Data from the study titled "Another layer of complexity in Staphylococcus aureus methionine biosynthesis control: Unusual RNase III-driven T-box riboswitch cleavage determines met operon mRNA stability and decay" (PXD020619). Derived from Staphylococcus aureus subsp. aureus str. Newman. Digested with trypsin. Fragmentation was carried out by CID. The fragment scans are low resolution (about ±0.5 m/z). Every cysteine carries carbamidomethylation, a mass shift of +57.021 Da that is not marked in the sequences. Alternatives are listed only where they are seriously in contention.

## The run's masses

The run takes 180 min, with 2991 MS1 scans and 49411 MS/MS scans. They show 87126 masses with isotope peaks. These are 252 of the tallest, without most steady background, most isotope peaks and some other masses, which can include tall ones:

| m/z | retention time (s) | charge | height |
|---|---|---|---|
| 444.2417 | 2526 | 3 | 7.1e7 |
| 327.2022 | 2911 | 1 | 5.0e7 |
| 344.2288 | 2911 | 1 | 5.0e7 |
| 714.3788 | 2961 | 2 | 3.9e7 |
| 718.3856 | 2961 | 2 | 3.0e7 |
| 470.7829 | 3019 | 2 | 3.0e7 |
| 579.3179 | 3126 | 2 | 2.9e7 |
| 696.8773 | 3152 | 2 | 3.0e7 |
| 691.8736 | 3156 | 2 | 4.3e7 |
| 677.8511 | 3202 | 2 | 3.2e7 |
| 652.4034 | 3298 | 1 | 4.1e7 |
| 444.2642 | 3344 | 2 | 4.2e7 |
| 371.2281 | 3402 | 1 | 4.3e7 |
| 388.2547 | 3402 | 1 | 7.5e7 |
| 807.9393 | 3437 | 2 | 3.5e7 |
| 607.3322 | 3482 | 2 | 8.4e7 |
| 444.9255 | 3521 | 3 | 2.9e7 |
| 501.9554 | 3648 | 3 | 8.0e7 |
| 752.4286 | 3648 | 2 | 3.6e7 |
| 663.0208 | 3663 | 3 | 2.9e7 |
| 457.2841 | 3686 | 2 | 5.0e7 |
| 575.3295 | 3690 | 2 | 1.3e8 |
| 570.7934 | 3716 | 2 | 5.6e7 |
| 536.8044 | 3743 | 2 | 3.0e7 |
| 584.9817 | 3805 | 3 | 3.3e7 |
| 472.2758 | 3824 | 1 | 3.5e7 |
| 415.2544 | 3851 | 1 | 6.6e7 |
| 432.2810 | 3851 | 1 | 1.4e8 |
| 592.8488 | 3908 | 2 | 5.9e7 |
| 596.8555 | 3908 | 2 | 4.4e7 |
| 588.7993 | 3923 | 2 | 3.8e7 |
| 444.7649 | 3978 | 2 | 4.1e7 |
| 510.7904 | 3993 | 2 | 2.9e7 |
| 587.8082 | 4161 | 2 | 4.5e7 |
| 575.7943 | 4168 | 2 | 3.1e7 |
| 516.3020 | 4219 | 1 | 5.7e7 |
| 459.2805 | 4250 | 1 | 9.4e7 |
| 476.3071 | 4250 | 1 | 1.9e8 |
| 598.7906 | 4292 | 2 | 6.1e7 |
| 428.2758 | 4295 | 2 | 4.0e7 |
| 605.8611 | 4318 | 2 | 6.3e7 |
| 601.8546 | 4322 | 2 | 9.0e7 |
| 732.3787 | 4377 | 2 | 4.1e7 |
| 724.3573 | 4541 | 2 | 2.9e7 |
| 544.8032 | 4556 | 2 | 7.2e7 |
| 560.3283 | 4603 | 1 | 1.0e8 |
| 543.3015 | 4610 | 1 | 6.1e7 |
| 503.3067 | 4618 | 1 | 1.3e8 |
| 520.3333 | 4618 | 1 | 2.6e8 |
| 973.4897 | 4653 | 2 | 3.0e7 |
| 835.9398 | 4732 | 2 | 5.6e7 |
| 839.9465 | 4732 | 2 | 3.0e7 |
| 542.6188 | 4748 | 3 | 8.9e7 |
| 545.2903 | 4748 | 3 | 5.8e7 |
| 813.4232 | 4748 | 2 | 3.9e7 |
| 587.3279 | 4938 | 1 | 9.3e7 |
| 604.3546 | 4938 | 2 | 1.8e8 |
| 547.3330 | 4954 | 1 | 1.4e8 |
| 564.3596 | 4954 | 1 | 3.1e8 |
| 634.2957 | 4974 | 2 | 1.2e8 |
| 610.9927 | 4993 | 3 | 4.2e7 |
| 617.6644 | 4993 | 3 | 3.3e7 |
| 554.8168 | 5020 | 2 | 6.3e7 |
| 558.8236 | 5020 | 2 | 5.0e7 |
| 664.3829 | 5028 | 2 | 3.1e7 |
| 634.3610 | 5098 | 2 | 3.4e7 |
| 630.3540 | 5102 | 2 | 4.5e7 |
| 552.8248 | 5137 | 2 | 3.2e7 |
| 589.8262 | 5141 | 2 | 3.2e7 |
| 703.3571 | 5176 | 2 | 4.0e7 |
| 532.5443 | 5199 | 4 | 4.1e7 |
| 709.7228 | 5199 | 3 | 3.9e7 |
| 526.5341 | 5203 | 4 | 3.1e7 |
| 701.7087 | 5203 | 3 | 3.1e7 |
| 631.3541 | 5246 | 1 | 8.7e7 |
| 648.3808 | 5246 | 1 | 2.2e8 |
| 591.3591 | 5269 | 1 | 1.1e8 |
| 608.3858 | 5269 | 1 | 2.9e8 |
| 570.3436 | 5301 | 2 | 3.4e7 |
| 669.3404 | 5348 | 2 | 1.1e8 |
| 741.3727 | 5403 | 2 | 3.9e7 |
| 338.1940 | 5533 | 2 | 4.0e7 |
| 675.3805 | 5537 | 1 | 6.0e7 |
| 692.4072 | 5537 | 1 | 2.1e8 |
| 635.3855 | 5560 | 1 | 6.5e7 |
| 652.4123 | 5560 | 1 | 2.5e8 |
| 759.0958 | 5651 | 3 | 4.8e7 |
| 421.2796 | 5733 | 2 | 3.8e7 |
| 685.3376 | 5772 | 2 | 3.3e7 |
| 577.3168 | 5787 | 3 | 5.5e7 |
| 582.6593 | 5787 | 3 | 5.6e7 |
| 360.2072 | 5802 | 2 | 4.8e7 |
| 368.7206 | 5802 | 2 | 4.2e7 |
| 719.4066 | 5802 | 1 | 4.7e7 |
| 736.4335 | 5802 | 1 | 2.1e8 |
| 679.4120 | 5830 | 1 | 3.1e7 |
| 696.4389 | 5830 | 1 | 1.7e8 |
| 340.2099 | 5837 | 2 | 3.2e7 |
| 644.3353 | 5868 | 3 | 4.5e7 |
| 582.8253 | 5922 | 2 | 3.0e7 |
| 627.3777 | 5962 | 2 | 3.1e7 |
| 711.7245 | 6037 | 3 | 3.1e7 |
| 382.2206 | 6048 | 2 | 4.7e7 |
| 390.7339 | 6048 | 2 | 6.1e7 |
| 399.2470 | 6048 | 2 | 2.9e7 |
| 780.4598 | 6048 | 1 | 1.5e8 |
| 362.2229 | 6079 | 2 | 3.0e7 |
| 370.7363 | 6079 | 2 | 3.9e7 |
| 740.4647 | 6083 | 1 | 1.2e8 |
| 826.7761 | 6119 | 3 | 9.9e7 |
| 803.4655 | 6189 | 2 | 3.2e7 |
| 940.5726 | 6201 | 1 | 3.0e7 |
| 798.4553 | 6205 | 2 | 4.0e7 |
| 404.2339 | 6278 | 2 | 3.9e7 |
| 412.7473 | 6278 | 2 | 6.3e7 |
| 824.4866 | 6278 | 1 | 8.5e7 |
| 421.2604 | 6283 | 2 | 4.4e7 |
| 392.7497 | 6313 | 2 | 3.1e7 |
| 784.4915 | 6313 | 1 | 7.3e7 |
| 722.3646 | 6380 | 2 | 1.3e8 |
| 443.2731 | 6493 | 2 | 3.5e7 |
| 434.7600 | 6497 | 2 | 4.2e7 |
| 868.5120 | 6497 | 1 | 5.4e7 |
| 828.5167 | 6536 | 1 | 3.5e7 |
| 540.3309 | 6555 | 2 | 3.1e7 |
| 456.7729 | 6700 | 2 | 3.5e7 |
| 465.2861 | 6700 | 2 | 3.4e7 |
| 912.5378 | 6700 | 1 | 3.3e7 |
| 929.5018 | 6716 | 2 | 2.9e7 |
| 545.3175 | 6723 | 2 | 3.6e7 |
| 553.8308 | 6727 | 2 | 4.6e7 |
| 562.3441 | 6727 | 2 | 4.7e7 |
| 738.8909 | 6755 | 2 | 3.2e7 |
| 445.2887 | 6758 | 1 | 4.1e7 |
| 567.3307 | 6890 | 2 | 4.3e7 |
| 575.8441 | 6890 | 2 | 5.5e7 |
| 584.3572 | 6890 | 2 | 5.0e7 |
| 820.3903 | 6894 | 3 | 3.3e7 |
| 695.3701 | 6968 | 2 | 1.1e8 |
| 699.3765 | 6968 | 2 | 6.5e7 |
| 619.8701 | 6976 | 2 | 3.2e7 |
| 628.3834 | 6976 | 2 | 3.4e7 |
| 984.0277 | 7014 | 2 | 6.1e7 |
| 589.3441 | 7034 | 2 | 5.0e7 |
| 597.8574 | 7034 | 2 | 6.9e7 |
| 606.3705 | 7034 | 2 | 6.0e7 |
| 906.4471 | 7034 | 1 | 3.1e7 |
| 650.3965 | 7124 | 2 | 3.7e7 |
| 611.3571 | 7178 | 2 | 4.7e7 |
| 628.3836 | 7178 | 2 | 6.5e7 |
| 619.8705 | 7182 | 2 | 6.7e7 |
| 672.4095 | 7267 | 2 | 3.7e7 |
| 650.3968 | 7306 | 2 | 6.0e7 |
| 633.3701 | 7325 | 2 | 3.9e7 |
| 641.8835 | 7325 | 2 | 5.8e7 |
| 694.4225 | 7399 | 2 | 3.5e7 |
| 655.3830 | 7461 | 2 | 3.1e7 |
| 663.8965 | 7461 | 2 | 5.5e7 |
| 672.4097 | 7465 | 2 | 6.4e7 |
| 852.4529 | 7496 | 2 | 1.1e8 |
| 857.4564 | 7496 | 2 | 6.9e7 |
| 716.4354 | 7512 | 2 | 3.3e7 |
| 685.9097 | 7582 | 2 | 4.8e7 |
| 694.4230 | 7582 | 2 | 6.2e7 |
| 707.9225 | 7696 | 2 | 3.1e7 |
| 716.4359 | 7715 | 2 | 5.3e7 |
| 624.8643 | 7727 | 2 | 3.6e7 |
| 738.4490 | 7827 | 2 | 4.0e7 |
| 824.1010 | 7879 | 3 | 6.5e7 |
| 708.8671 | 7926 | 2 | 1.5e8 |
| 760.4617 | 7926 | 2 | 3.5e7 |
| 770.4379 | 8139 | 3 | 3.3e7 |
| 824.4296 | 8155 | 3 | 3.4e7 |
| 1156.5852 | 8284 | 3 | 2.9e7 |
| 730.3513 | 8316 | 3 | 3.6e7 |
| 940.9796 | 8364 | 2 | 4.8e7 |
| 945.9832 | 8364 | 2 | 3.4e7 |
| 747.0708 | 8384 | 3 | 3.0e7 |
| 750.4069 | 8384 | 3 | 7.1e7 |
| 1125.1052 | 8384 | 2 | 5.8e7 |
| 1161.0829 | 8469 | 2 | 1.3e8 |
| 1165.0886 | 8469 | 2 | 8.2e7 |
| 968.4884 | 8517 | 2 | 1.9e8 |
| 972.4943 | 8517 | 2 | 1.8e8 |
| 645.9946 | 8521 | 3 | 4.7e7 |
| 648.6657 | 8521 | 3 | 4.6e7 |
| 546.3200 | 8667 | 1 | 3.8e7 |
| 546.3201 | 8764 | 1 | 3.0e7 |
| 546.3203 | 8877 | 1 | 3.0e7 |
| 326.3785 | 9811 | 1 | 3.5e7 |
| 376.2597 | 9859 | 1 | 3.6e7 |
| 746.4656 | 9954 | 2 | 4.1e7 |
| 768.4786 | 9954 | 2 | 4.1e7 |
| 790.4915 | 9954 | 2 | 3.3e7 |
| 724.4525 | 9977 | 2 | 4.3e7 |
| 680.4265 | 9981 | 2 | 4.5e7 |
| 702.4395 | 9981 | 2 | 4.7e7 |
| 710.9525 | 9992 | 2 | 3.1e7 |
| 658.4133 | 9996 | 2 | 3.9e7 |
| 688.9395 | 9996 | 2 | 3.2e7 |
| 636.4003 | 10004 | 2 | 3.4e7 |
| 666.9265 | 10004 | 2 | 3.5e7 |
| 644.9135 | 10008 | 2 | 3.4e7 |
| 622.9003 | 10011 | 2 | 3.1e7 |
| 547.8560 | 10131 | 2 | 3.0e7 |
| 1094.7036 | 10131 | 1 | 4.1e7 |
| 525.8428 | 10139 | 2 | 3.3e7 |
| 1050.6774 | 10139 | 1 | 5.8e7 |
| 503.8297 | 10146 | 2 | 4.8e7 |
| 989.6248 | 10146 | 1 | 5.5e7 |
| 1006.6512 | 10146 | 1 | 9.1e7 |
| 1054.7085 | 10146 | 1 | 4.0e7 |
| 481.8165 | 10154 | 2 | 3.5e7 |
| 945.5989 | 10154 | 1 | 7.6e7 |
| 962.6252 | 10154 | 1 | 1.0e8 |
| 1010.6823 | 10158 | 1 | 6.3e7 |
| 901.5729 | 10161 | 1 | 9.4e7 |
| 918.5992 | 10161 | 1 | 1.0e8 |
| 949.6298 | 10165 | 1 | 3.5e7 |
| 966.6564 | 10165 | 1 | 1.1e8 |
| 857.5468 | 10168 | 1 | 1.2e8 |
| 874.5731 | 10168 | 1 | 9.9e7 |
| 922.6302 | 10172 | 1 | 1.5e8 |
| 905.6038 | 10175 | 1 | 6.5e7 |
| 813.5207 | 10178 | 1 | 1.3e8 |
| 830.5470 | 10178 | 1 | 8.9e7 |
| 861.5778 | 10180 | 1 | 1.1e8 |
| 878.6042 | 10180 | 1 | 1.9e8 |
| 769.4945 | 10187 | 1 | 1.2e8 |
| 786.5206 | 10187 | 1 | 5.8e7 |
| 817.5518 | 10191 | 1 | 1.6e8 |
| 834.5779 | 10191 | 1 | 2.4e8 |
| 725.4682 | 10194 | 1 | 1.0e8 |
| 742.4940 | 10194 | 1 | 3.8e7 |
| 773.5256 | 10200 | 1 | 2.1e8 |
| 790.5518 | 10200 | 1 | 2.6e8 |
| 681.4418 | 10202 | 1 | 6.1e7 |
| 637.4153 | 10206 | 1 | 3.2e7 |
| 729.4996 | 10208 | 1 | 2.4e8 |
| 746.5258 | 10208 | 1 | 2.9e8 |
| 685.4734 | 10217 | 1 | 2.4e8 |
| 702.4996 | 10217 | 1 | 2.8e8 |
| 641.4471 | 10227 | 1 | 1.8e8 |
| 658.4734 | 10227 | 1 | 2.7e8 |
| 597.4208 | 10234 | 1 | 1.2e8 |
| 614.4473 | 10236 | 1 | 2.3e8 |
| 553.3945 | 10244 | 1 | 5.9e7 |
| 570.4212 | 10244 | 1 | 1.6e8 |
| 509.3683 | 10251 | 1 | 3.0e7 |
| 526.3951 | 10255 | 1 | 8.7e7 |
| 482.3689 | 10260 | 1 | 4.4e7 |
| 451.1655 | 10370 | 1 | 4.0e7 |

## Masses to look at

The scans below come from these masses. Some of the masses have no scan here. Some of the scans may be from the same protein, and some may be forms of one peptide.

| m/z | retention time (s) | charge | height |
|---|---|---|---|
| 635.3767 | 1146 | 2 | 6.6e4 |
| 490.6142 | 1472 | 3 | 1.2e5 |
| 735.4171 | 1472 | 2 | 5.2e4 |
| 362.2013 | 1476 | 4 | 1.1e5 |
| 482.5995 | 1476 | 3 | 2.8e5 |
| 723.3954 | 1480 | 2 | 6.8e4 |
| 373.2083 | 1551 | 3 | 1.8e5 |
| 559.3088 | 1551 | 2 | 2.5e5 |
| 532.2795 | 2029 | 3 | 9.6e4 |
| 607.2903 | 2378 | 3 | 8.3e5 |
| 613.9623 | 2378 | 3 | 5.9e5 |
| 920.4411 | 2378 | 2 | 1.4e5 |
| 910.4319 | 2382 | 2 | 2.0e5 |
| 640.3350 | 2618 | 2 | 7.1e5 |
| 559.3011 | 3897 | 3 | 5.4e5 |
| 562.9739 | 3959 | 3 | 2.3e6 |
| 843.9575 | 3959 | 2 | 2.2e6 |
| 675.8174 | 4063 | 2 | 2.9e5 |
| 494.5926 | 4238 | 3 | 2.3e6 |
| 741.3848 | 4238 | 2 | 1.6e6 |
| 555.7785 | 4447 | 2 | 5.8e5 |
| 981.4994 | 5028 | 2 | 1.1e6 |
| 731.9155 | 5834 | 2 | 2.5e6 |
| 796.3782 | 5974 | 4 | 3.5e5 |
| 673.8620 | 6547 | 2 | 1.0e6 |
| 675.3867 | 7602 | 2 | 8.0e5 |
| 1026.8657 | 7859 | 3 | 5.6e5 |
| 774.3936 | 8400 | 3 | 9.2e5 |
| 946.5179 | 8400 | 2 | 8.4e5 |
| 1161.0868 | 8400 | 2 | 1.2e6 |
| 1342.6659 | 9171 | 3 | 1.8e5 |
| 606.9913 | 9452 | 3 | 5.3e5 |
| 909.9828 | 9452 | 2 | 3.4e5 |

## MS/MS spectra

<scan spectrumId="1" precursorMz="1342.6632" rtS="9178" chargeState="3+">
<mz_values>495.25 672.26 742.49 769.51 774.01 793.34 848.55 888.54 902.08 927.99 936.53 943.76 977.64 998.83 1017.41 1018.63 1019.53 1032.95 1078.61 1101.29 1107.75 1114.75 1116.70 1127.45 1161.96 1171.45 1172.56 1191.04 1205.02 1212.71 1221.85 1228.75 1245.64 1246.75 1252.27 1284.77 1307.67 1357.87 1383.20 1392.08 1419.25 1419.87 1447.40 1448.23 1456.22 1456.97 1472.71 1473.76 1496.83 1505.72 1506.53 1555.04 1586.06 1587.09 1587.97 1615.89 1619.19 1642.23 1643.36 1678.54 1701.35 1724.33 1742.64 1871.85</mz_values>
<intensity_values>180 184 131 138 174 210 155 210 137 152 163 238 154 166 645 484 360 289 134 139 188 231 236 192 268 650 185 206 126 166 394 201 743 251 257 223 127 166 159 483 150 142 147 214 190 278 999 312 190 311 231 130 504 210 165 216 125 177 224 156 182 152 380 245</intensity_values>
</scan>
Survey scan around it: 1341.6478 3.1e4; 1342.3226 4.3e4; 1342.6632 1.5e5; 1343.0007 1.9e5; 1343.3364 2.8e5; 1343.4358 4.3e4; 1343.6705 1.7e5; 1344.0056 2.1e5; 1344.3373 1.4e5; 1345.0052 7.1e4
Candidate: TIEQAEALNNIMSELDRNIDAVINIEVPEEELMNR (high)
Peak identities:
- y8, 1017.41
- y9, 1116.70
- y10, 1245.64
- y12, 1472.71
- y28^2, 1642.23
- y30^2, 1742.64
- b6, 672.26
- b19^2, 1078.61
- b21^2, 1171.45
- b26^2, 1456.22
- b27^2, 1505.72
- y10-NH3 or y32^3, 1228.75
- y27^2 or y13, 1586.06
- y10+i, 1246.75
- y12+i, 1473.76

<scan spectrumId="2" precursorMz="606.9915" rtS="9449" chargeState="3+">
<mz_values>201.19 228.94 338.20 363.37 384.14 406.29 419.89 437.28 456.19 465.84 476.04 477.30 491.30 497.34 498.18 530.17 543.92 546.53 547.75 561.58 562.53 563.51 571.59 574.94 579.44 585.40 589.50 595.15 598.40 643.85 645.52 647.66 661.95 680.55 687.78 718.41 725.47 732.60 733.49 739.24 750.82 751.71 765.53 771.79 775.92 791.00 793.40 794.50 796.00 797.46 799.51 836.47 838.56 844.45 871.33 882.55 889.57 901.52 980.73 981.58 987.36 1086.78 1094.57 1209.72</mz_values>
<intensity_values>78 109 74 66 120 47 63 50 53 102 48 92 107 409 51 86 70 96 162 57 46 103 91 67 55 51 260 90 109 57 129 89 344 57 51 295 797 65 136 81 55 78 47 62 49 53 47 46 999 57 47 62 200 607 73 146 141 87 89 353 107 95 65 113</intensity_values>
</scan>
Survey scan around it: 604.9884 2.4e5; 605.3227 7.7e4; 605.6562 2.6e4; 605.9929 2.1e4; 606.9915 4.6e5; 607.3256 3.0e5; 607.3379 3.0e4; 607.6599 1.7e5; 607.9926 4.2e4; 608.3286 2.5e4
Candidate: DISDVTK(+8.01)DVIDILDHL (very high)
Peak identities:
- y4, 497.34
- y6, 725.47
- y6^2, 363.37
- y7, 838.56
- y7^2, 419.89
- y10^2, 595.15
- y11^2, 645.52
- y14^2, 796.00
- b8, 882.55
- b9, 981.58
- b9^2, 491.30
- b10, 1094.57
- b10^2, 547.75
- b11, 1209.72
- b12^2, 661.95
- b13^2, 718.41
- b14^2, 775.92
- b15^2, 844.45
- b15^3, 563.51
- a2, 201.19
- y3 or b7^2, 384.14
- y4+i, 498.18

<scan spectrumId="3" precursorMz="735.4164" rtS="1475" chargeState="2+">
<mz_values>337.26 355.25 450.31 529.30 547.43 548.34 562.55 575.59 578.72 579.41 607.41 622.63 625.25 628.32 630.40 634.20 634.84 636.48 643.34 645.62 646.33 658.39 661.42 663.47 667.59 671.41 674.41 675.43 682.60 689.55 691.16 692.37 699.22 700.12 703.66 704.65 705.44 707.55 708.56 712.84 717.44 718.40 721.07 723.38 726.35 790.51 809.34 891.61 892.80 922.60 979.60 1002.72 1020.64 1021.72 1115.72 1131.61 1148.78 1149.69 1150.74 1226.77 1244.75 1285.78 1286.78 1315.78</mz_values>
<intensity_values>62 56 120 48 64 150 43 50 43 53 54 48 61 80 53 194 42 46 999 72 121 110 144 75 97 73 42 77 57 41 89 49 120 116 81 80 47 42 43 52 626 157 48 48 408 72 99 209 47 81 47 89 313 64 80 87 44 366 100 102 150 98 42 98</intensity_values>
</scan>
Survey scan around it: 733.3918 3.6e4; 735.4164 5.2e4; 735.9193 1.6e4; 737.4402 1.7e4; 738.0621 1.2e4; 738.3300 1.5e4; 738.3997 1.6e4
Candidate: AIK(+8.01)EETELGK(+8.01)EAK(+8.01) (very high)
Peak identities:
- y3, 355.25
- y5, 548.34
- y6, 661.42
- y7, 790.51
- y8, 891.61
- y9, 1020.64
- y10, 1149.69
- y10^2, 575.59
- y11, 1285.78
- y11^2, 643.34
- b4, 450.31
- b5, 579.41
- b7, 809.34
- b8, 922.60
- b9, 979.60
- b10, 1115.72
- b11, 1244.75
- b12, 1315.78
- b12^2, 658.39
- y3-H2O, 337.26
- y10-H2O, 1131.61
- y12-H2O^2, 691.16
- b6-NH3, 663.47
- b11-H2O, 1226.77
- precursor-H2O^2, 726.35
- y8+i, 892.80
- y9+i, 1021.72
- y10+i, 1150.74
- y11+i, 1286.78

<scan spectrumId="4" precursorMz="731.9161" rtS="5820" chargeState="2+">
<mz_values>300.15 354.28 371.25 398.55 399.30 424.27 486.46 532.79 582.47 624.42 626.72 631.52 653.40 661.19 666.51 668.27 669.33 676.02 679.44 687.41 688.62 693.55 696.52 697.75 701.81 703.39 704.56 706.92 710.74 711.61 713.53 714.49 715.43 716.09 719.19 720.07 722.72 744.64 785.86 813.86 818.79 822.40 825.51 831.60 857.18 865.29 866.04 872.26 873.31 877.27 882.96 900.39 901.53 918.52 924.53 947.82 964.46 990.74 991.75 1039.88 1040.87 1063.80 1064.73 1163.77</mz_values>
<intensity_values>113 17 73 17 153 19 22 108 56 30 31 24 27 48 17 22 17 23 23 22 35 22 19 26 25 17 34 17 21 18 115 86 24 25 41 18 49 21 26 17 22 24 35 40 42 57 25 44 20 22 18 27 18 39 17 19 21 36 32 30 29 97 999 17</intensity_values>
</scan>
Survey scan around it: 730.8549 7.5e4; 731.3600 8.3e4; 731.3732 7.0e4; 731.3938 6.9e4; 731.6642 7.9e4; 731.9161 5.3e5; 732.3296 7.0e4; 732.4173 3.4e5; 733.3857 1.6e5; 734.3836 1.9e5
Candidate: GELVPDEVTVGIVK(+8.01) (low)
Peak identities:
- y6, 624.42
- y10, 1064.73
- y10^2, 532.79
- y11^2, 582.47
- b3, 300.15
- b4, 399.30
- a4, 371.25

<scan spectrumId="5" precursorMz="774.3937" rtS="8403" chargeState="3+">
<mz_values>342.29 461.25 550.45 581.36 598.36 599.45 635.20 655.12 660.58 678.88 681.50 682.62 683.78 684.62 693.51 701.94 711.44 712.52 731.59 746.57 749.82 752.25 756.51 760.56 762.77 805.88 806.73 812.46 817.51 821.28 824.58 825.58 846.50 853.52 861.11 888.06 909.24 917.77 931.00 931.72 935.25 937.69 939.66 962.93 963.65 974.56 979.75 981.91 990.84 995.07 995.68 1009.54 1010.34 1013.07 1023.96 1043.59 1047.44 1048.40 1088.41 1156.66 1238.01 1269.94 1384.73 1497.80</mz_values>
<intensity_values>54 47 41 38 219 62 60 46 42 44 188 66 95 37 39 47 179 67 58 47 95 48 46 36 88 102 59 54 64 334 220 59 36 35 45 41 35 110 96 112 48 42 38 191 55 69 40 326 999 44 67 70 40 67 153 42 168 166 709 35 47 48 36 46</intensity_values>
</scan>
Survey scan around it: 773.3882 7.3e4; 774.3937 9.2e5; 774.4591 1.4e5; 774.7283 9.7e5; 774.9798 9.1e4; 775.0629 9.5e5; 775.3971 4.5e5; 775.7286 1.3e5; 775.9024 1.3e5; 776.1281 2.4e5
Candidate: IDIPELPEDAGSFLIIHQGEQ (very high)
Peak identities:
- y4, 461.25
- y5, 598.36
- y6, 711.44
- y7, 824.58
- y8, 937.69
- y15^2, 821.28
- y18^2, 990.84
- y19^2, 1047.44
- b3, 342.29
- b6, 681.50
- b13, 1384.73
- b14, 1497.80
- b14^2, 749.82
- b15^2, 805.88
- b17^2, 931.00
- b18^2, 995.07
- b19^2, 1023.96
- b20^2, 1088.41
- y5-NH3, 581.36
- b5-H2O, 550.45
- b7-H2O, 760.56
- b13-H2O^2, 683.78
- y5+i, 599.45
- b6+i, 682.62
- y6+i, 712.52
- y7+i, 825.58

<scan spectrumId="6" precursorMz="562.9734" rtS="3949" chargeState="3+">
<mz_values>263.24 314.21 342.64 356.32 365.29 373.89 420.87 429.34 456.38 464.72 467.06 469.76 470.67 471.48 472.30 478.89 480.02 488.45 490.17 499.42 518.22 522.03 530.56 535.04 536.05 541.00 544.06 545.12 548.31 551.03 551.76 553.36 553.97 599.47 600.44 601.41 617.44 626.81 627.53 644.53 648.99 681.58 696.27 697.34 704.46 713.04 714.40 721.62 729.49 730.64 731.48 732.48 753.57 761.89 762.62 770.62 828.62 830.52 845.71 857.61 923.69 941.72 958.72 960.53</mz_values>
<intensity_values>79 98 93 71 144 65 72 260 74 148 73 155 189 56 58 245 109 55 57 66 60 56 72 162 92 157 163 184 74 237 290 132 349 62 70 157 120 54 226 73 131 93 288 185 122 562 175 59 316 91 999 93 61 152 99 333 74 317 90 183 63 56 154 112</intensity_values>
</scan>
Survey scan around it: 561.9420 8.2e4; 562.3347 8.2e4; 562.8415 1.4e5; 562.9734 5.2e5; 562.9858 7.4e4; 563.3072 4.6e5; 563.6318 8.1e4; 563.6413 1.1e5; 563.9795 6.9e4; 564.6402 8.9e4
Candidate: FDKPIQQVNEELVK (very high)
Peak identities:
- y5, 617.44
- y6, 731.48
- y7, 830.52
- y8, 958.72
- y9^2, 544.06
- y11^2, 648.99
- y12^2, 713.04
- y13^2, 770.62
- b2, 263.24
- b5, 601.41
- b6, 729.49
- b6^2, 365.29
- b7, 857.61
- b7^2, 429.34
- b8^2, 478.89
- b12^2, 721.62
- y5-H2O, 599.47
- y6-NH3, 714.40
- y9-H2O^2, 535.04
- b6+i, 730.64
- y6+i, 732.48

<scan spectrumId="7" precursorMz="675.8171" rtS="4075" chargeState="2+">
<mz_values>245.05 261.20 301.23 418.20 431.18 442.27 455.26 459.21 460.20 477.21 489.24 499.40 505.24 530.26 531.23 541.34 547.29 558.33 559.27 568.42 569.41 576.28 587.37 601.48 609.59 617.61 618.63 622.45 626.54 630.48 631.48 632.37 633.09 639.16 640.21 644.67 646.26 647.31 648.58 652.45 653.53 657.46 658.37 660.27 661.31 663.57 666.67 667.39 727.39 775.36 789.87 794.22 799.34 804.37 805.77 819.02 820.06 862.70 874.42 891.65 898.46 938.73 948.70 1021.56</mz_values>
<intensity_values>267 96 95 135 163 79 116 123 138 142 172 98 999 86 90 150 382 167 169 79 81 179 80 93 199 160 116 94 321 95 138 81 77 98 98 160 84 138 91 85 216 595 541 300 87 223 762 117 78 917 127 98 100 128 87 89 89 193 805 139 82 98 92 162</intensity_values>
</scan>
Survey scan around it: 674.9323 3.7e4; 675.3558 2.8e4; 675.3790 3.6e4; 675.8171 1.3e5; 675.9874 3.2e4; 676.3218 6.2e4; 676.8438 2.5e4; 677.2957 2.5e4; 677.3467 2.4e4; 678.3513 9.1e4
Candidate: GGTNFVDIENER (very high)
Peak identities:
- y3, 418.20
- y4, 547.29
- y5, 660.27
- y6, 775.36
- y7, 874.42
- y8, 1021.56
- y9^2, 568.42
- y11^2, 647.31
- b5, 477.21
- b6, 576.28
- b8, 804.37
- y4-NH3, 530.26
- b5-H2O, 459.21
- b5-NH3, 460.20
- b6-H2O, 558.33
- b6-NH3, 559.27
- precursor-H2O^2, 666.67
- y5+i, 661.31

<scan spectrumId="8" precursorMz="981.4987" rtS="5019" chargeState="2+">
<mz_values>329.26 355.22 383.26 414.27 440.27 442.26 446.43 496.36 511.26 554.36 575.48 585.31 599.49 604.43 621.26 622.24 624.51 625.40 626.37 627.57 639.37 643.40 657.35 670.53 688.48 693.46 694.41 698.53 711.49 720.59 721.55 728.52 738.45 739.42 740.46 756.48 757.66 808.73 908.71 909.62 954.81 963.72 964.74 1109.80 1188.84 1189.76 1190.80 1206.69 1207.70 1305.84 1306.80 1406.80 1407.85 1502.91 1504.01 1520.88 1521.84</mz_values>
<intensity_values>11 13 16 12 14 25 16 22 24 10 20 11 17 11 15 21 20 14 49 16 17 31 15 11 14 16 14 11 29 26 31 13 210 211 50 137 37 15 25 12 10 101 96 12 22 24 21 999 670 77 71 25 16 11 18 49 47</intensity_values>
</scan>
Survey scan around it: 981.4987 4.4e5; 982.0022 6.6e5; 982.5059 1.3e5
Candidate: AGEAINTVPSNGYLEGTIR (very high)
Peak identities:
- y6, 688.48
- y11, 1206.69
- y12, 1305.84
- y13, 1406.80
- y14, 1520.88
- b5, 442.26
- b8, 756.48
- y11-NH3, 1189.76
- b8-H2O, 738.45
- b8-NH3, 739.42
- b8-NH3+i, 740.46
- b8+i, 757.66
- y11-NH3+i, 1190.80
- y11+i, 1207.70
- y12+i, 1306.80
- y13+i, 1407.85
- y14+i, 1521.84

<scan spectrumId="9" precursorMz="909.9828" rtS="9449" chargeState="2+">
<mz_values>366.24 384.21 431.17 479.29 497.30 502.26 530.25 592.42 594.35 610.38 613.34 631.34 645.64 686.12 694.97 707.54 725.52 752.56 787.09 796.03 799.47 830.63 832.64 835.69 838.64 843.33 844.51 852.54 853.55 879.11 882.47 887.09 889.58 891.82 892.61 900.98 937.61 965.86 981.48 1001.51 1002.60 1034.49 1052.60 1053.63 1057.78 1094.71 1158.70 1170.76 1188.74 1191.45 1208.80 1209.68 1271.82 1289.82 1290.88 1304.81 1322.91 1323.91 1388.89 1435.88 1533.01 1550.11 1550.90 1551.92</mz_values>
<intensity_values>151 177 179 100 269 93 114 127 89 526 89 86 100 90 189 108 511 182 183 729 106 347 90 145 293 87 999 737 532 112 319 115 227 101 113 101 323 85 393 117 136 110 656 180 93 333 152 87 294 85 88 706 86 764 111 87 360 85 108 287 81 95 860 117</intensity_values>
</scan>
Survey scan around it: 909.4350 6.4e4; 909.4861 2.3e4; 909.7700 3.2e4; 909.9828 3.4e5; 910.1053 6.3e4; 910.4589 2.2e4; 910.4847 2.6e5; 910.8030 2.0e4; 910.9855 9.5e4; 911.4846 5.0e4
Same neutral mass as scan 2, in a different charge state and at about the same time. Recurring here: that scan's b10, b11, b15^2, y4, y6, y7, y11^2 and y14^2.
Candidate: DISDVTK(+8.01)DVIDILDHL (very high)
Peak identities:
- y3, 384.21
- y4, 497.30
- y5, 610.38
- y6, 725.52
- y7, 838.64
- y8, 937.61
- y9, 1052.60
- y10, 1188.74
- y11, 1289.82
- y11^2, 645.64
- y12, 1388.89
- y12^2, 694.97
- y13^2, 752.56
- y14^2, 796.03
- y15^2, 852.54
- b4, 431.17
- b5, 530.25
- b6, 631.34
- b8, 882.47
- b9, 981.48
- b10, 1094.71
- b11, 1209.68
- b12, 1322.91
- b13, 1435.88
- b14, 1550.90
- b15^2, 844.51
- y3-H2O, 366.24
- y4-H2O, 479.29
- y5-H2O, 592.42
- y6-H2O, 707.54
- y10-H2O, 1170.76
- y11-H2O, 1271.82
- b6-H2O, 613.34
- b12-H2O, 1304.81
- a5, 502.26
- precursor-H2O^2, 900.98
- y9+i, 1053.63
- y11+i, 1290.88
- b12+i, 1323.91
- b14+i, 1551.92

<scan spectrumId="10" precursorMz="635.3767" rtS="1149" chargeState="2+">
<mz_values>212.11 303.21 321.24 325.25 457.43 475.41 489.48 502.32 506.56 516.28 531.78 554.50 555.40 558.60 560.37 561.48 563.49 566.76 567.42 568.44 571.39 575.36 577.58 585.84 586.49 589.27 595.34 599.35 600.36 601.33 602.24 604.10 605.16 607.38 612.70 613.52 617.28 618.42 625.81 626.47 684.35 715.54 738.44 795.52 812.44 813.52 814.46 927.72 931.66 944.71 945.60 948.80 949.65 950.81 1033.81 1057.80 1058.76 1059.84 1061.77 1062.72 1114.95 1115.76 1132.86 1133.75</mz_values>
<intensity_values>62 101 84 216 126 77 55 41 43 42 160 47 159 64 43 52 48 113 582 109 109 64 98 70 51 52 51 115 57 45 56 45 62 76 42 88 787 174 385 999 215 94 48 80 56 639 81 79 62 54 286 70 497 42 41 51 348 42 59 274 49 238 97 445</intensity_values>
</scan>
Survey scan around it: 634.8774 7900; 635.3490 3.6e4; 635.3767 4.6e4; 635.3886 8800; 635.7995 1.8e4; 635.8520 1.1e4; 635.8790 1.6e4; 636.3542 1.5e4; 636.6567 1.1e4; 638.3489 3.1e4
Candidate: K(+8.01)AIK(+8.01)EETELGK(+8.01) (very high)
Peak identities:
- y2, 212.11
- y3, 325.25
- y5, 555.40
- y6, 684.35
- y7, 813.52
- y8, 949.65
- y8^2, 475.41
- y9, 1062.72
- y9^2, 531.78
- y10, 1133.75
- y10^2, 567.42
- b3, 321.24
- b4, 457.43
- b5, 586.49
- b6, 715.54
- b8, 945.60
- b9, 1058.76
- b10, 1115.76
- y7-H2O, 795.52
- y8-H2O, 931.66
- b3-H2O, 303.21
- b8-H2O, 927.72
- precursor-H2O^2, 626.47
- y7+i, 814.46
- y8+i, 950.81
- b9+i, 1059.84

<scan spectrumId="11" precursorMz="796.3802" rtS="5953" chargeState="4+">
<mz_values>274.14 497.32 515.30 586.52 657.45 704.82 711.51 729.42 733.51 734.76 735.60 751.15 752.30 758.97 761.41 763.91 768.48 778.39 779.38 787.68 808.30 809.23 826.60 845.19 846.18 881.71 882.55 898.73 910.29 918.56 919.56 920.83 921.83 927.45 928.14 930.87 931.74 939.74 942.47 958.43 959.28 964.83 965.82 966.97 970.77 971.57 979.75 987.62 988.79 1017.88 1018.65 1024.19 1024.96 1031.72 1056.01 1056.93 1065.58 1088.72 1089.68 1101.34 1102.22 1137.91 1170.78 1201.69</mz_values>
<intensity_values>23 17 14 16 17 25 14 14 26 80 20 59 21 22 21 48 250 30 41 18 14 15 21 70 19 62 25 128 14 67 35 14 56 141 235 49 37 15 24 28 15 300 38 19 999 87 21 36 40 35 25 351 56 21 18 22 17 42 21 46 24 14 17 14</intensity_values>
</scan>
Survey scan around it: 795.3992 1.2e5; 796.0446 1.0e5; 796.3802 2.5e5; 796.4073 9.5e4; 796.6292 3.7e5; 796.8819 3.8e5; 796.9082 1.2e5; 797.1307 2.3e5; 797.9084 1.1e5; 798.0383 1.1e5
Candidate: ICESCGTTYHLVFNPPK(+8.01)VEGICDIDGGK(+8.01) (very high)
Peak identities:
- y9, 942.47
- y14^2, 751.15
- y18^2, 987.62
- y24^3, 898.73
- y25^3, 927.45
- y26^3, 970.77
- y27^3, 1024.19
- b2, 274.14
- y26-H2O^3 or y26-NH3^3, 964.83

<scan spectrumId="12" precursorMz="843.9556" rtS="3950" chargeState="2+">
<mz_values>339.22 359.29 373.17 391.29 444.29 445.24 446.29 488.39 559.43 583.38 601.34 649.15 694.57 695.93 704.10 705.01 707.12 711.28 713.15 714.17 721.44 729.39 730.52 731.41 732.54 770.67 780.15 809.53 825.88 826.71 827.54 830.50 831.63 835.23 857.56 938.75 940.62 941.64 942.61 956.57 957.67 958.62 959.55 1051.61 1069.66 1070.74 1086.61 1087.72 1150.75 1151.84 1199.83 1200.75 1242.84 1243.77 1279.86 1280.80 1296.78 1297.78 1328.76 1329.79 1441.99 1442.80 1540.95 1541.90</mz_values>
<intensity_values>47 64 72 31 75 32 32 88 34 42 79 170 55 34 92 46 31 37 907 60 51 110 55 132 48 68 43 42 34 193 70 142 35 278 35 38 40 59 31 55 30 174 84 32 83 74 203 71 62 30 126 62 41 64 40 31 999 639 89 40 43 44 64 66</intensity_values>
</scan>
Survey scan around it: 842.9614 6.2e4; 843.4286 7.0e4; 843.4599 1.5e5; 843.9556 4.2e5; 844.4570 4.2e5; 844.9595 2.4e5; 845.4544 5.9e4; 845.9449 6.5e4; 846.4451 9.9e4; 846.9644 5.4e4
The same neutral mass as scan 6, in a different charge state and at about the same time. The peaks in common include scan 6's b6, b7, y6, y7, y8, y11^2, y12^2 and y13^2.
Candidate: FDKPIQQVNEELVK (very high)
Peak identities:
- y3, 359.29
- y6, 731.41
- y7, 830.50
- y8, 958.62
- y9, 1086.61
- y11, 1296.78
- y11^2, 649.15
- y12^2, 713.15
- y13^2, 770.67
- b3, 391.29
- b5, 601.34
- b6, 729.39
- b7, 857.56
- b8, 956.57
- b11, 1328.76
- b12, 1441.99
- b13, 1540.95
- y8-H2O, 940.62
- y8-NH3, 941.64
- y9-NH3, 1069.66
- y11-NH3, 1279.86
- y12-H2O^2, 704.10
- b3-H2O, 373.17
- b5-H2O, 583.38
- y4 or b4, 488.39
- y10 or b10, 1199.83
- precursor-H2O^2, 835.23
- b6+i, 730.52
- y6+i, 732.54
- y7+i, 831.63
- y8-NH3+i, 942.61
- b8+i, 957.67
- y8+i, 959.55
- y9+i, 1087.72
- y11-NH3+i, 1280.80
- y11+i, 1297.78
- b11+i, 1329.79
- b12+i, 1442.80
- b13+i, 1541.90

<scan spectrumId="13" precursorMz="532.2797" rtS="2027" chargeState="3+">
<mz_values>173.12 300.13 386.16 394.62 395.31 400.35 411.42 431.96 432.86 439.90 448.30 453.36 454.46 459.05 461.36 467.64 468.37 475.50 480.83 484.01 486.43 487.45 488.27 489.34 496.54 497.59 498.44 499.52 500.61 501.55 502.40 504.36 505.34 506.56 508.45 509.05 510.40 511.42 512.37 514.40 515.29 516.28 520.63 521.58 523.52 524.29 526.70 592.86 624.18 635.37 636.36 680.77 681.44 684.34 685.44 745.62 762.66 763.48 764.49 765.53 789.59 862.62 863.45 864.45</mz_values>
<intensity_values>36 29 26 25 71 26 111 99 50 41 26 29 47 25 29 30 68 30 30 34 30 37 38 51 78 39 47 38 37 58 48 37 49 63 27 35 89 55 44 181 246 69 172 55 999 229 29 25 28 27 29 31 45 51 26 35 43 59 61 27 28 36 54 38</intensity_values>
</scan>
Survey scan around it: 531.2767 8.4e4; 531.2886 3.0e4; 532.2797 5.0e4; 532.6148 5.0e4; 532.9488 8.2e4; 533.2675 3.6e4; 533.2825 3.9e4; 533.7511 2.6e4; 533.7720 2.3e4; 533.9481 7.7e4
Candidate: ETGLAMAVGSTHAALR(+10.01) (low)
Peak identities:
- y8^2, 411.42

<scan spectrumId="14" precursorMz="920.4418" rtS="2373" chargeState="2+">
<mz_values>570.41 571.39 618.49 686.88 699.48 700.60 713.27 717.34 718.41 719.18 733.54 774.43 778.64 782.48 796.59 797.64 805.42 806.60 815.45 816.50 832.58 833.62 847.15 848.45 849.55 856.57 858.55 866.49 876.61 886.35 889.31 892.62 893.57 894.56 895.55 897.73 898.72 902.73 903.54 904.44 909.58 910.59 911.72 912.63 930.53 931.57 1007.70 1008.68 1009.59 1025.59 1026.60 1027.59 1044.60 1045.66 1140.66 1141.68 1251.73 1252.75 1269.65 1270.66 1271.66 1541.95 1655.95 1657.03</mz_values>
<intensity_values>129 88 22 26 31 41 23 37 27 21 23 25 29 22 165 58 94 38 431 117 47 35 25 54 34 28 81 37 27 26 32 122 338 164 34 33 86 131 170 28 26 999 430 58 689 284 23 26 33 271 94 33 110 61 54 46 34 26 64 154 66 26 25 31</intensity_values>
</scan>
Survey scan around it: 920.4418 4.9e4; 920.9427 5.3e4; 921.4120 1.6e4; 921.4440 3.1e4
Candidate: LYQR(+10.01)EDDNPETVANR(+10.01) (very high)
Peak identities:
- y5, 570.41
- y6, 699.48
- y7, 796.59
- y8, 910.59
- y9, 1025.59
- y10, 1140.66
- y11, 1269.65
- y13^2, 782.48
- b4, 571.39
- b5, 700.60
- b6, 815.45
- b7, 930.53
- b8, 1044.60
- b10, 1270.66
- b13, 1541.95
- b14, 1655.95
- y8-H2O, 892.62
- y8-NH3, 893.57
- y11-H2O, 1251.73
- y7+i, 797.64
- b6+i, 816.50
- y8-NH3+i, 894.56
- b7+i, 931.57
- y9+i, 1026.60
- b8+i, 1045.66
- y11-H2O+i, 1252.75
- b10+i, 1271.66
- b14+i, 1657.03

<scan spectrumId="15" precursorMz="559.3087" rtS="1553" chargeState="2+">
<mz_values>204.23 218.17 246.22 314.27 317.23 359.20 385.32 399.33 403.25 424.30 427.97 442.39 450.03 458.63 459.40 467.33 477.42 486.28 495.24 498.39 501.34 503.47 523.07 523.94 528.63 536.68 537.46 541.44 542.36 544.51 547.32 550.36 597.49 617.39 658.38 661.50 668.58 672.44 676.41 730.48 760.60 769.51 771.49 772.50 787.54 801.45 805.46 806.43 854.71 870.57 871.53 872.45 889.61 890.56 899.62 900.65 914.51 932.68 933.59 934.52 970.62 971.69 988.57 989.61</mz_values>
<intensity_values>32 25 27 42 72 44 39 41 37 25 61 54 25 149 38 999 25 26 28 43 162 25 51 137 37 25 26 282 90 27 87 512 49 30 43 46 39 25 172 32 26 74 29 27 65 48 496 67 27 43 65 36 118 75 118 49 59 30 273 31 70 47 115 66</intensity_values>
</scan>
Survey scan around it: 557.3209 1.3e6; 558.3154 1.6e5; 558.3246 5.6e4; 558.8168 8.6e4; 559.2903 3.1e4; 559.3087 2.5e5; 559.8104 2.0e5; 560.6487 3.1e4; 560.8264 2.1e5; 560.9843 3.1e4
Candidate: AIKEETELGK (very high)
Peak identities:
- y2, 204.23
- y3, 317.23
- y5, 547.32
- y6, 676.41
- y7, 805.46
- y8, 933.59
- y8^2, 467.33
- y9^2, 523.94
- b4, 442.39
- b6, 672.44
- b7, 801.45
- b8, 914.51
- y6-H2O, 658.38
- b4-H2O, 424.30
- precursor-H2O^2, 550.36
- y7+i, 806.43
- y8+i, 934.52

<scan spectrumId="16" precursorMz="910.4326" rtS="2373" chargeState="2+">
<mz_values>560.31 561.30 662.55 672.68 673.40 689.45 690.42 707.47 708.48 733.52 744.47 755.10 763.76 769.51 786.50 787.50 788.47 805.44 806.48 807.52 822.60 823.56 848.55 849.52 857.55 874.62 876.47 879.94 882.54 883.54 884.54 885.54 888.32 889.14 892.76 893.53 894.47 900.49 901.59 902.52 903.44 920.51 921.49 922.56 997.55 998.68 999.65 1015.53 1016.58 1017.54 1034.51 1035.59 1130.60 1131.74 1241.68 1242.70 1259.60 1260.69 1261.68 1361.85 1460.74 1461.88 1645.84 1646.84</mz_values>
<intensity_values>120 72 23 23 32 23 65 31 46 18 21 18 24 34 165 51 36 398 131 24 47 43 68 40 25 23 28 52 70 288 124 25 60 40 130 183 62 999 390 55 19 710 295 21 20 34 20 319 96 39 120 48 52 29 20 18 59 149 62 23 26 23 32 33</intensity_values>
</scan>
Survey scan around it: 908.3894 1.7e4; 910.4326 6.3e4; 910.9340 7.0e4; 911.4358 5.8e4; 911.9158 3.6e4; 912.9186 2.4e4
Candidate: LYQREDDNPETVANR (very high)
Peak identities:
- y5, 560.31
- y6, 689.45
- y7, 786.50
- y8, 900.49
- y9, 1015.53
- y10, 1130.60
- y11, 1259.60
- y12^2, 708.48
- b5, 690.42
- b6, 805.44
- b7, 920.51
- b8, 1034.51
- b10, 1260.69
- b12, 1460.74
- b14, 1645.84
- y7-NH3, 769.51
- y8-H2O, 882.54
- y8-NH3, 883.54
- y9-H2O, 997.55
- y11-H2O, 1241.68
- b5-NH3, 673.40
- a5, 662.55
- b6+i, 806.48
- y8-NH3+i, 884.54
- b7+i, 921.49
- y9+i, 1016.58
- b8+i, 1035.59
- y10+i, 1131.74
- b10+i, 1261.68
- b12+i, 1461.88
- b14+i, 1646.84

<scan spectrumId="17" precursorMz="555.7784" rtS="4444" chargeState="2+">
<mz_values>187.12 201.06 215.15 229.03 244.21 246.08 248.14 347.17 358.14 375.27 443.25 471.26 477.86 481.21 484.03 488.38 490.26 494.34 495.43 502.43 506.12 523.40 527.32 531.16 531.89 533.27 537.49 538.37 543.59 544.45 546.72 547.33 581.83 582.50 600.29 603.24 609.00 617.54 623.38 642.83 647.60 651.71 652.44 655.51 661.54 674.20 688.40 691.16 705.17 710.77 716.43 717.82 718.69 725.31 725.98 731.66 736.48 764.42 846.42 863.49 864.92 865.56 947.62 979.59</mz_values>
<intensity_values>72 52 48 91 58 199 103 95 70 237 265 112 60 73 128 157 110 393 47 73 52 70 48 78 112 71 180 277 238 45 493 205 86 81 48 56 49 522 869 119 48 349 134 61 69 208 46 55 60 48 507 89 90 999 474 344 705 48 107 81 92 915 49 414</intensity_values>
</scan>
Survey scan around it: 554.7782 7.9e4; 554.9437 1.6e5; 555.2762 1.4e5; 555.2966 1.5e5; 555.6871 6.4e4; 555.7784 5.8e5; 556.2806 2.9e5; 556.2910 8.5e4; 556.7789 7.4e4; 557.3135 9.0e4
Candidate: MNELEFVTK (very high)
Peak identities:
- y2, 248.14
- y4, 494.34
- y5, 623.38
- y6, 736.48
- y7, 865.56
- y8, 979.59
- y8^2, 490.26
- b2, 246.08
- b3, 375.27
- b4, 488.38
- b6, 764.42
- b7, 863.49
- b2-NH3, 229.03
- b3-NH3, 358.14
- b4-NH3, 471.26
- b5-NH3, 600.29
- b7-NH3, 846.42
- b8-NH3, 947.62
- a3, 347.17
- precursor-H2O^2, 546.72
- y4+i, 495.43

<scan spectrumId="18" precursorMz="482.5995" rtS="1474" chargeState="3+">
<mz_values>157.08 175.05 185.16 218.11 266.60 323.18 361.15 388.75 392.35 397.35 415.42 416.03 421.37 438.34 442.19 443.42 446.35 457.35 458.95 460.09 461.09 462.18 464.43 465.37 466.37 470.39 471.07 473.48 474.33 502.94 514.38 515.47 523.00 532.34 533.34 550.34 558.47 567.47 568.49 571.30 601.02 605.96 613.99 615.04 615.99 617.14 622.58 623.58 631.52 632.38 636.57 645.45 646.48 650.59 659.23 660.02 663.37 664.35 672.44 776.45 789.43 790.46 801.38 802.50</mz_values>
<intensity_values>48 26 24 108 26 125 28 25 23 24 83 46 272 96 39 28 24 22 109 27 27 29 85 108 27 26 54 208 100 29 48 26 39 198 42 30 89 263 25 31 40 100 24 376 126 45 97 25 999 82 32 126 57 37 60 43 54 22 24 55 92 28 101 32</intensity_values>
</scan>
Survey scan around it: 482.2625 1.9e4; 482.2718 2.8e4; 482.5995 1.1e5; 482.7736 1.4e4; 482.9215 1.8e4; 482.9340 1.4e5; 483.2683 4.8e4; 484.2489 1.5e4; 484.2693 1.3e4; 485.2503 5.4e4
Compared with scan 15, the neutral mass is about 328.17 Da heavier. Shared peaks include scan 15's b4, b6 and b7. Moved by the same mass, divided by the ion's charge: scan 15's y2 to 532.34 (y5 here), y3 to 645.45 (y6 here), y8^2 to 631.52 (y11^2 here).
Candidate: AIKEETELGKEAK (very high)
Peak identities:
- y2, 218.11
- y5, 532.34
- y6, 645.45
- y6^2, 323.18
- y8^2, 438.34
- y9^2, 502.94
- y10^2, 567.47
- y11^2, 631.52
- y11^3, 421.37
- y12^3, 458.95
- b2, 185.16
- b4, 442.19
- b5, 571.30
- b6, 672.44
- b7, 801.38
- b10^2, 550.34
- b11^2, 615.04
- y10-H2O^2, 558.47
- y11-H2O^2, 622.58
- b11-H2O^2, 605.96
- y5+i, 533.34
- y6+i, 646.48
- b7+i, 802.50

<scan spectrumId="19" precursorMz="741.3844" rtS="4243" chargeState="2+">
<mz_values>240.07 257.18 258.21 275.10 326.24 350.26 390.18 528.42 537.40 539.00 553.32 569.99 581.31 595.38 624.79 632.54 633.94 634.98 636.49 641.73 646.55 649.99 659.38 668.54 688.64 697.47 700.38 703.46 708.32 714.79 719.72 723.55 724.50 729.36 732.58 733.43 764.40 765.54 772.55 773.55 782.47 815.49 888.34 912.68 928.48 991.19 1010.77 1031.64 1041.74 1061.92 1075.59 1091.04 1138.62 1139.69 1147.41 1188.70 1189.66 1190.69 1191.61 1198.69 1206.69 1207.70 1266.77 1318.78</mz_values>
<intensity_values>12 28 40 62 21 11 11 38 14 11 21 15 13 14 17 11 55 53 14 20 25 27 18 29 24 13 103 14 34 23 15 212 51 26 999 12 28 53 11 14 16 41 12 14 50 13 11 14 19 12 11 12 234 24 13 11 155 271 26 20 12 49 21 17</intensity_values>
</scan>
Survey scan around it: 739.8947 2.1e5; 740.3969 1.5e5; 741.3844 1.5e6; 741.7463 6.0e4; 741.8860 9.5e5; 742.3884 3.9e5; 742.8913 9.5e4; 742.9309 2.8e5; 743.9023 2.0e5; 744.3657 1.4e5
Candidate: QSKPILDFYDQK (very high)
Peak identities:
- y2, 275.10
- y4, 553.32
- y5, 700.38
- y6, 815.49
- y7, 928.48
- y9, 1138.62
- y10, 1266.77
- y10^2, 633.94
- b10, 1207.70
- y2-H2O, 257.18
- y2-NH3, 258.21
- b3-H2O, 326.24
- b7-H2O, 764.40
- b7-NH3, 765.54
- b10-H2O, 1189.66
- b10-NH3, 1190.69
- precursor-H2O^2, 732.58
- y9+i, 1139.69
- b10-NH3+i, 1191.61

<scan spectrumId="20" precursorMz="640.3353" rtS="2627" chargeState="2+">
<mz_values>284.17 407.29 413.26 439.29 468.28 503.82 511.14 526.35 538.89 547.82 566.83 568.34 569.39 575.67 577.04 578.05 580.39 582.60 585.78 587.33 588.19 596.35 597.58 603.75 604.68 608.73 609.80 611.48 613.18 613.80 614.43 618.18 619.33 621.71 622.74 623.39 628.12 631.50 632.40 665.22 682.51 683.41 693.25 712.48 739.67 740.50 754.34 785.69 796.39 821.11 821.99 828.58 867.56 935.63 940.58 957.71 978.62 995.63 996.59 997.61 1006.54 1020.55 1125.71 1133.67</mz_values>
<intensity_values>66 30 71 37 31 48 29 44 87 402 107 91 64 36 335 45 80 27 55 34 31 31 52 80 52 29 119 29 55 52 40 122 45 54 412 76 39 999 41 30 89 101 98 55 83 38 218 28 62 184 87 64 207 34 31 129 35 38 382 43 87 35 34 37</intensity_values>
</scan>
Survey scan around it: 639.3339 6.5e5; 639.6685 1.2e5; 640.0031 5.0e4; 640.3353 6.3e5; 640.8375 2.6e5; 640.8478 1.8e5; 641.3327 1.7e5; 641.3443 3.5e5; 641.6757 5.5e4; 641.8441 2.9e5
Candidate: unknown

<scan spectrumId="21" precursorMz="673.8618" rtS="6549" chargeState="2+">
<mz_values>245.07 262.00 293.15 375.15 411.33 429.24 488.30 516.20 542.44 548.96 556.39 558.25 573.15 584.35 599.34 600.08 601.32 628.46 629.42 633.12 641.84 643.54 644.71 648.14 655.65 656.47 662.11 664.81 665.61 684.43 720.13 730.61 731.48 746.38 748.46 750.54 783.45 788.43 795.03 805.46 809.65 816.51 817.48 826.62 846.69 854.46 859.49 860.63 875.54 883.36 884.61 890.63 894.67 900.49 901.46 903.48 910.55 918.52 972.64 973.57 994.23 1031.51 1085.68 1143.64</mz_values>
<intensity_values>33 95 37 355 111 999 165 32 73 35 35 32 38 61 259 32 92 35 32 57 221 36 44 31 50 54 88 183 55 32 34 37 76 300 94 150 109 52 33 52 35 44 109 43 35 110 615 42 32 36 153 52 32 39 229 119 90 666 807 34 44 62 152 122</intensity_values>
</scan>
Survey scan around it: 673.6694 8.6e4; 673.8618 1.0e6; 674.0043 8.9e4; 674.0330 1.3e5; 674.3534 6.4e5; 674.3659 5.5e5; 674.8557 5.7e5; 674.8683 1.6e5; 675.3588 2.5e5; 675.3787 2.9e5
Candidate: M(+15.99)NIILM(+15.99)GLPGAGK (very high)
Peak identities:
- y5, 429.24
- y6, 542.44
- y7, 599.34
- y8, 746.38
- y9, 859.49
- y10, 972.64
- y11, 1085.68
- b2, 262.00
- b3, 375.15
- b4, 488.30
- b5, 601.32
- b6, 748.46
- b7, 805.46
- b8, 918.52
- b11, 1143.64
- y5-H2O, 411.33
- b2-NH3, 245.07
- b5-NH3, 584.35
- b7-NH3, 788.43
- b8-H2O, 900.49
- b8-NH3, 901.46
- precursor-H2O^2, 664.81
- y9+i, 860.63
- y10+i, 973.57

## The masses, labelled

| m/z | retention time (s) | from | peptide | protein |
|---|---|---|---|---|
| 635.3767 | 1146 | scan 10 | K(+8.01)AIK(+8.01)EETELGK(+8.01) | adk |
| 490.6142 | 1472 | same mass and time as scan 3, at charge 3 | AIK(+8.01)EETELGK(+8.01)EAK(+8.01) | adk |
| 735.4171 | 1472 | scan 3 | AIK(+8.01)EETELGK(+8.01)EAK(+8.01) | adk |
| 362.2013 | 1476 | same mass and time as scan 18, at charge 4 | AIKEETELGKEAK | adk |
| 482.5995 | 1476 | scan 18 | AIKEETELGKEAK | adk |
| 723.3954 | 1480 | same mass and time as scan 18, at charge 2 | AIKEETELGKEAK | adk |
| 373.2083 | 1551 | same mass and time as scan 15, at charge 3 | AIKEETELGK | adk |
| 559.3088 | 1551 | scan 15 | AIKEETELGK | adk |
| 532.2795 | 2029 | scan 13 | ETGLAMAVGSTHAALR(+10.01) (only a guess) | fni, if the peptide is right |
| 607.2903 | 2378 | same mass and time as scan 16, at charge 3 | LYQREDDNPETVANR | adk |
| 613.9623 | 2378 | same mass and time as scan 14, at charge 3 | LYQR(+10.01)EDDNPETVANR(+10.01) | adk |
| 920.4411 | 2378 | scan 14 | LYQR(+10.01)EDDNPETVANR(+10.01) | adk |
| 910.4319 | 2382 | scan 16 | LYQREDDNPETVANR | adk |
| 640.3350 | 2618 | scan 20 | unlabelled | - |
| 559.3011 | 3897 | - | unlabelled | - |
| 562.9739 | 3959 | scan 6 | FDKPIQQVNEELVK | gcvPA |
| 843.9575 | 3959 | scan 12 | FDKPIQQVNEELVK | gcvPA |
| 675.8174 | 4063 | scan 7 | GGTNFVDIENER | fni |
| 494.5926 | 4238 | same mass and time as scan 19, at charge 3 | QSKPILDFYDQK | adk |
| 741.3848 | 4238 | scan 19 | QSKPILDFYDQK | adk |
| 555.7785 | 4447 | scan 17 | MNELEFVTK | SAV1398 |
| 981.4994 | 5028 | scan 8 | AGEAINTVPSNGYLEGTIR | SAV1398 |
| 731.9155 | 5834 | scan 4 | GELVPDEVTVGIVK(+8.01) (uncertain) | adk, if the peptide is right |
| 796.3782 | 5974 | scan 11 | ICESCGTTYHLVFNPPK(+8.01)VEGICDIDGGK(+8.01) | adk |
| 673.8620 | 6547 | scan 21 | M(+15.99)NIILM(+15.99)GLPGAGK | adk |
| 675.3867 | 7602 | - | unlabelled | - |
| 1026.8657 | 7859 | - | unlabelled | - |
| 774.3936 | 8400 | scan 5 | IDIPELPEDAGSFLIIHQGEQ | rapA |
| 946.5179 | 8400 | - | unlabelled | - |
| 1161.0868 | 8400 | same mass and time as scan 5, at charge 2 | IDIPELPEDAGSFLIIHQGEQ | rapA |
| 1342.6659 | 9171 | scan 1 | TIEQAEALNNIMSELDRNIDAVINIEVPEEELMNR | adk |
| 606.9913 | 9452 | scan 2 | DISDVTK(+8.01)DVIDILDHL | adk |
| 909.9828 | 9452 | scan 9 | DISDVTK(+8.01)DVIDILDHL | adk |

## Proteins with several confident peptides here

- Scans 1, 2, 3, 9, 10, 11, 14, 15, 16, 18, 19 and 21: 9 peptides of Adenylate kinase (adk, P65201). These scans cover residues 1-13, 37-50, 89-123, 129-171, 178-189 and 200-215 of its 215 residues. Scan 4 may belong here too.
- Scans 8 and 17: 2 peptides of Uncharacterized hydrolase SAV1398 (SAV1398, Q99U87). These scans cover residues 1-9 and 234-252 of its 383 residues.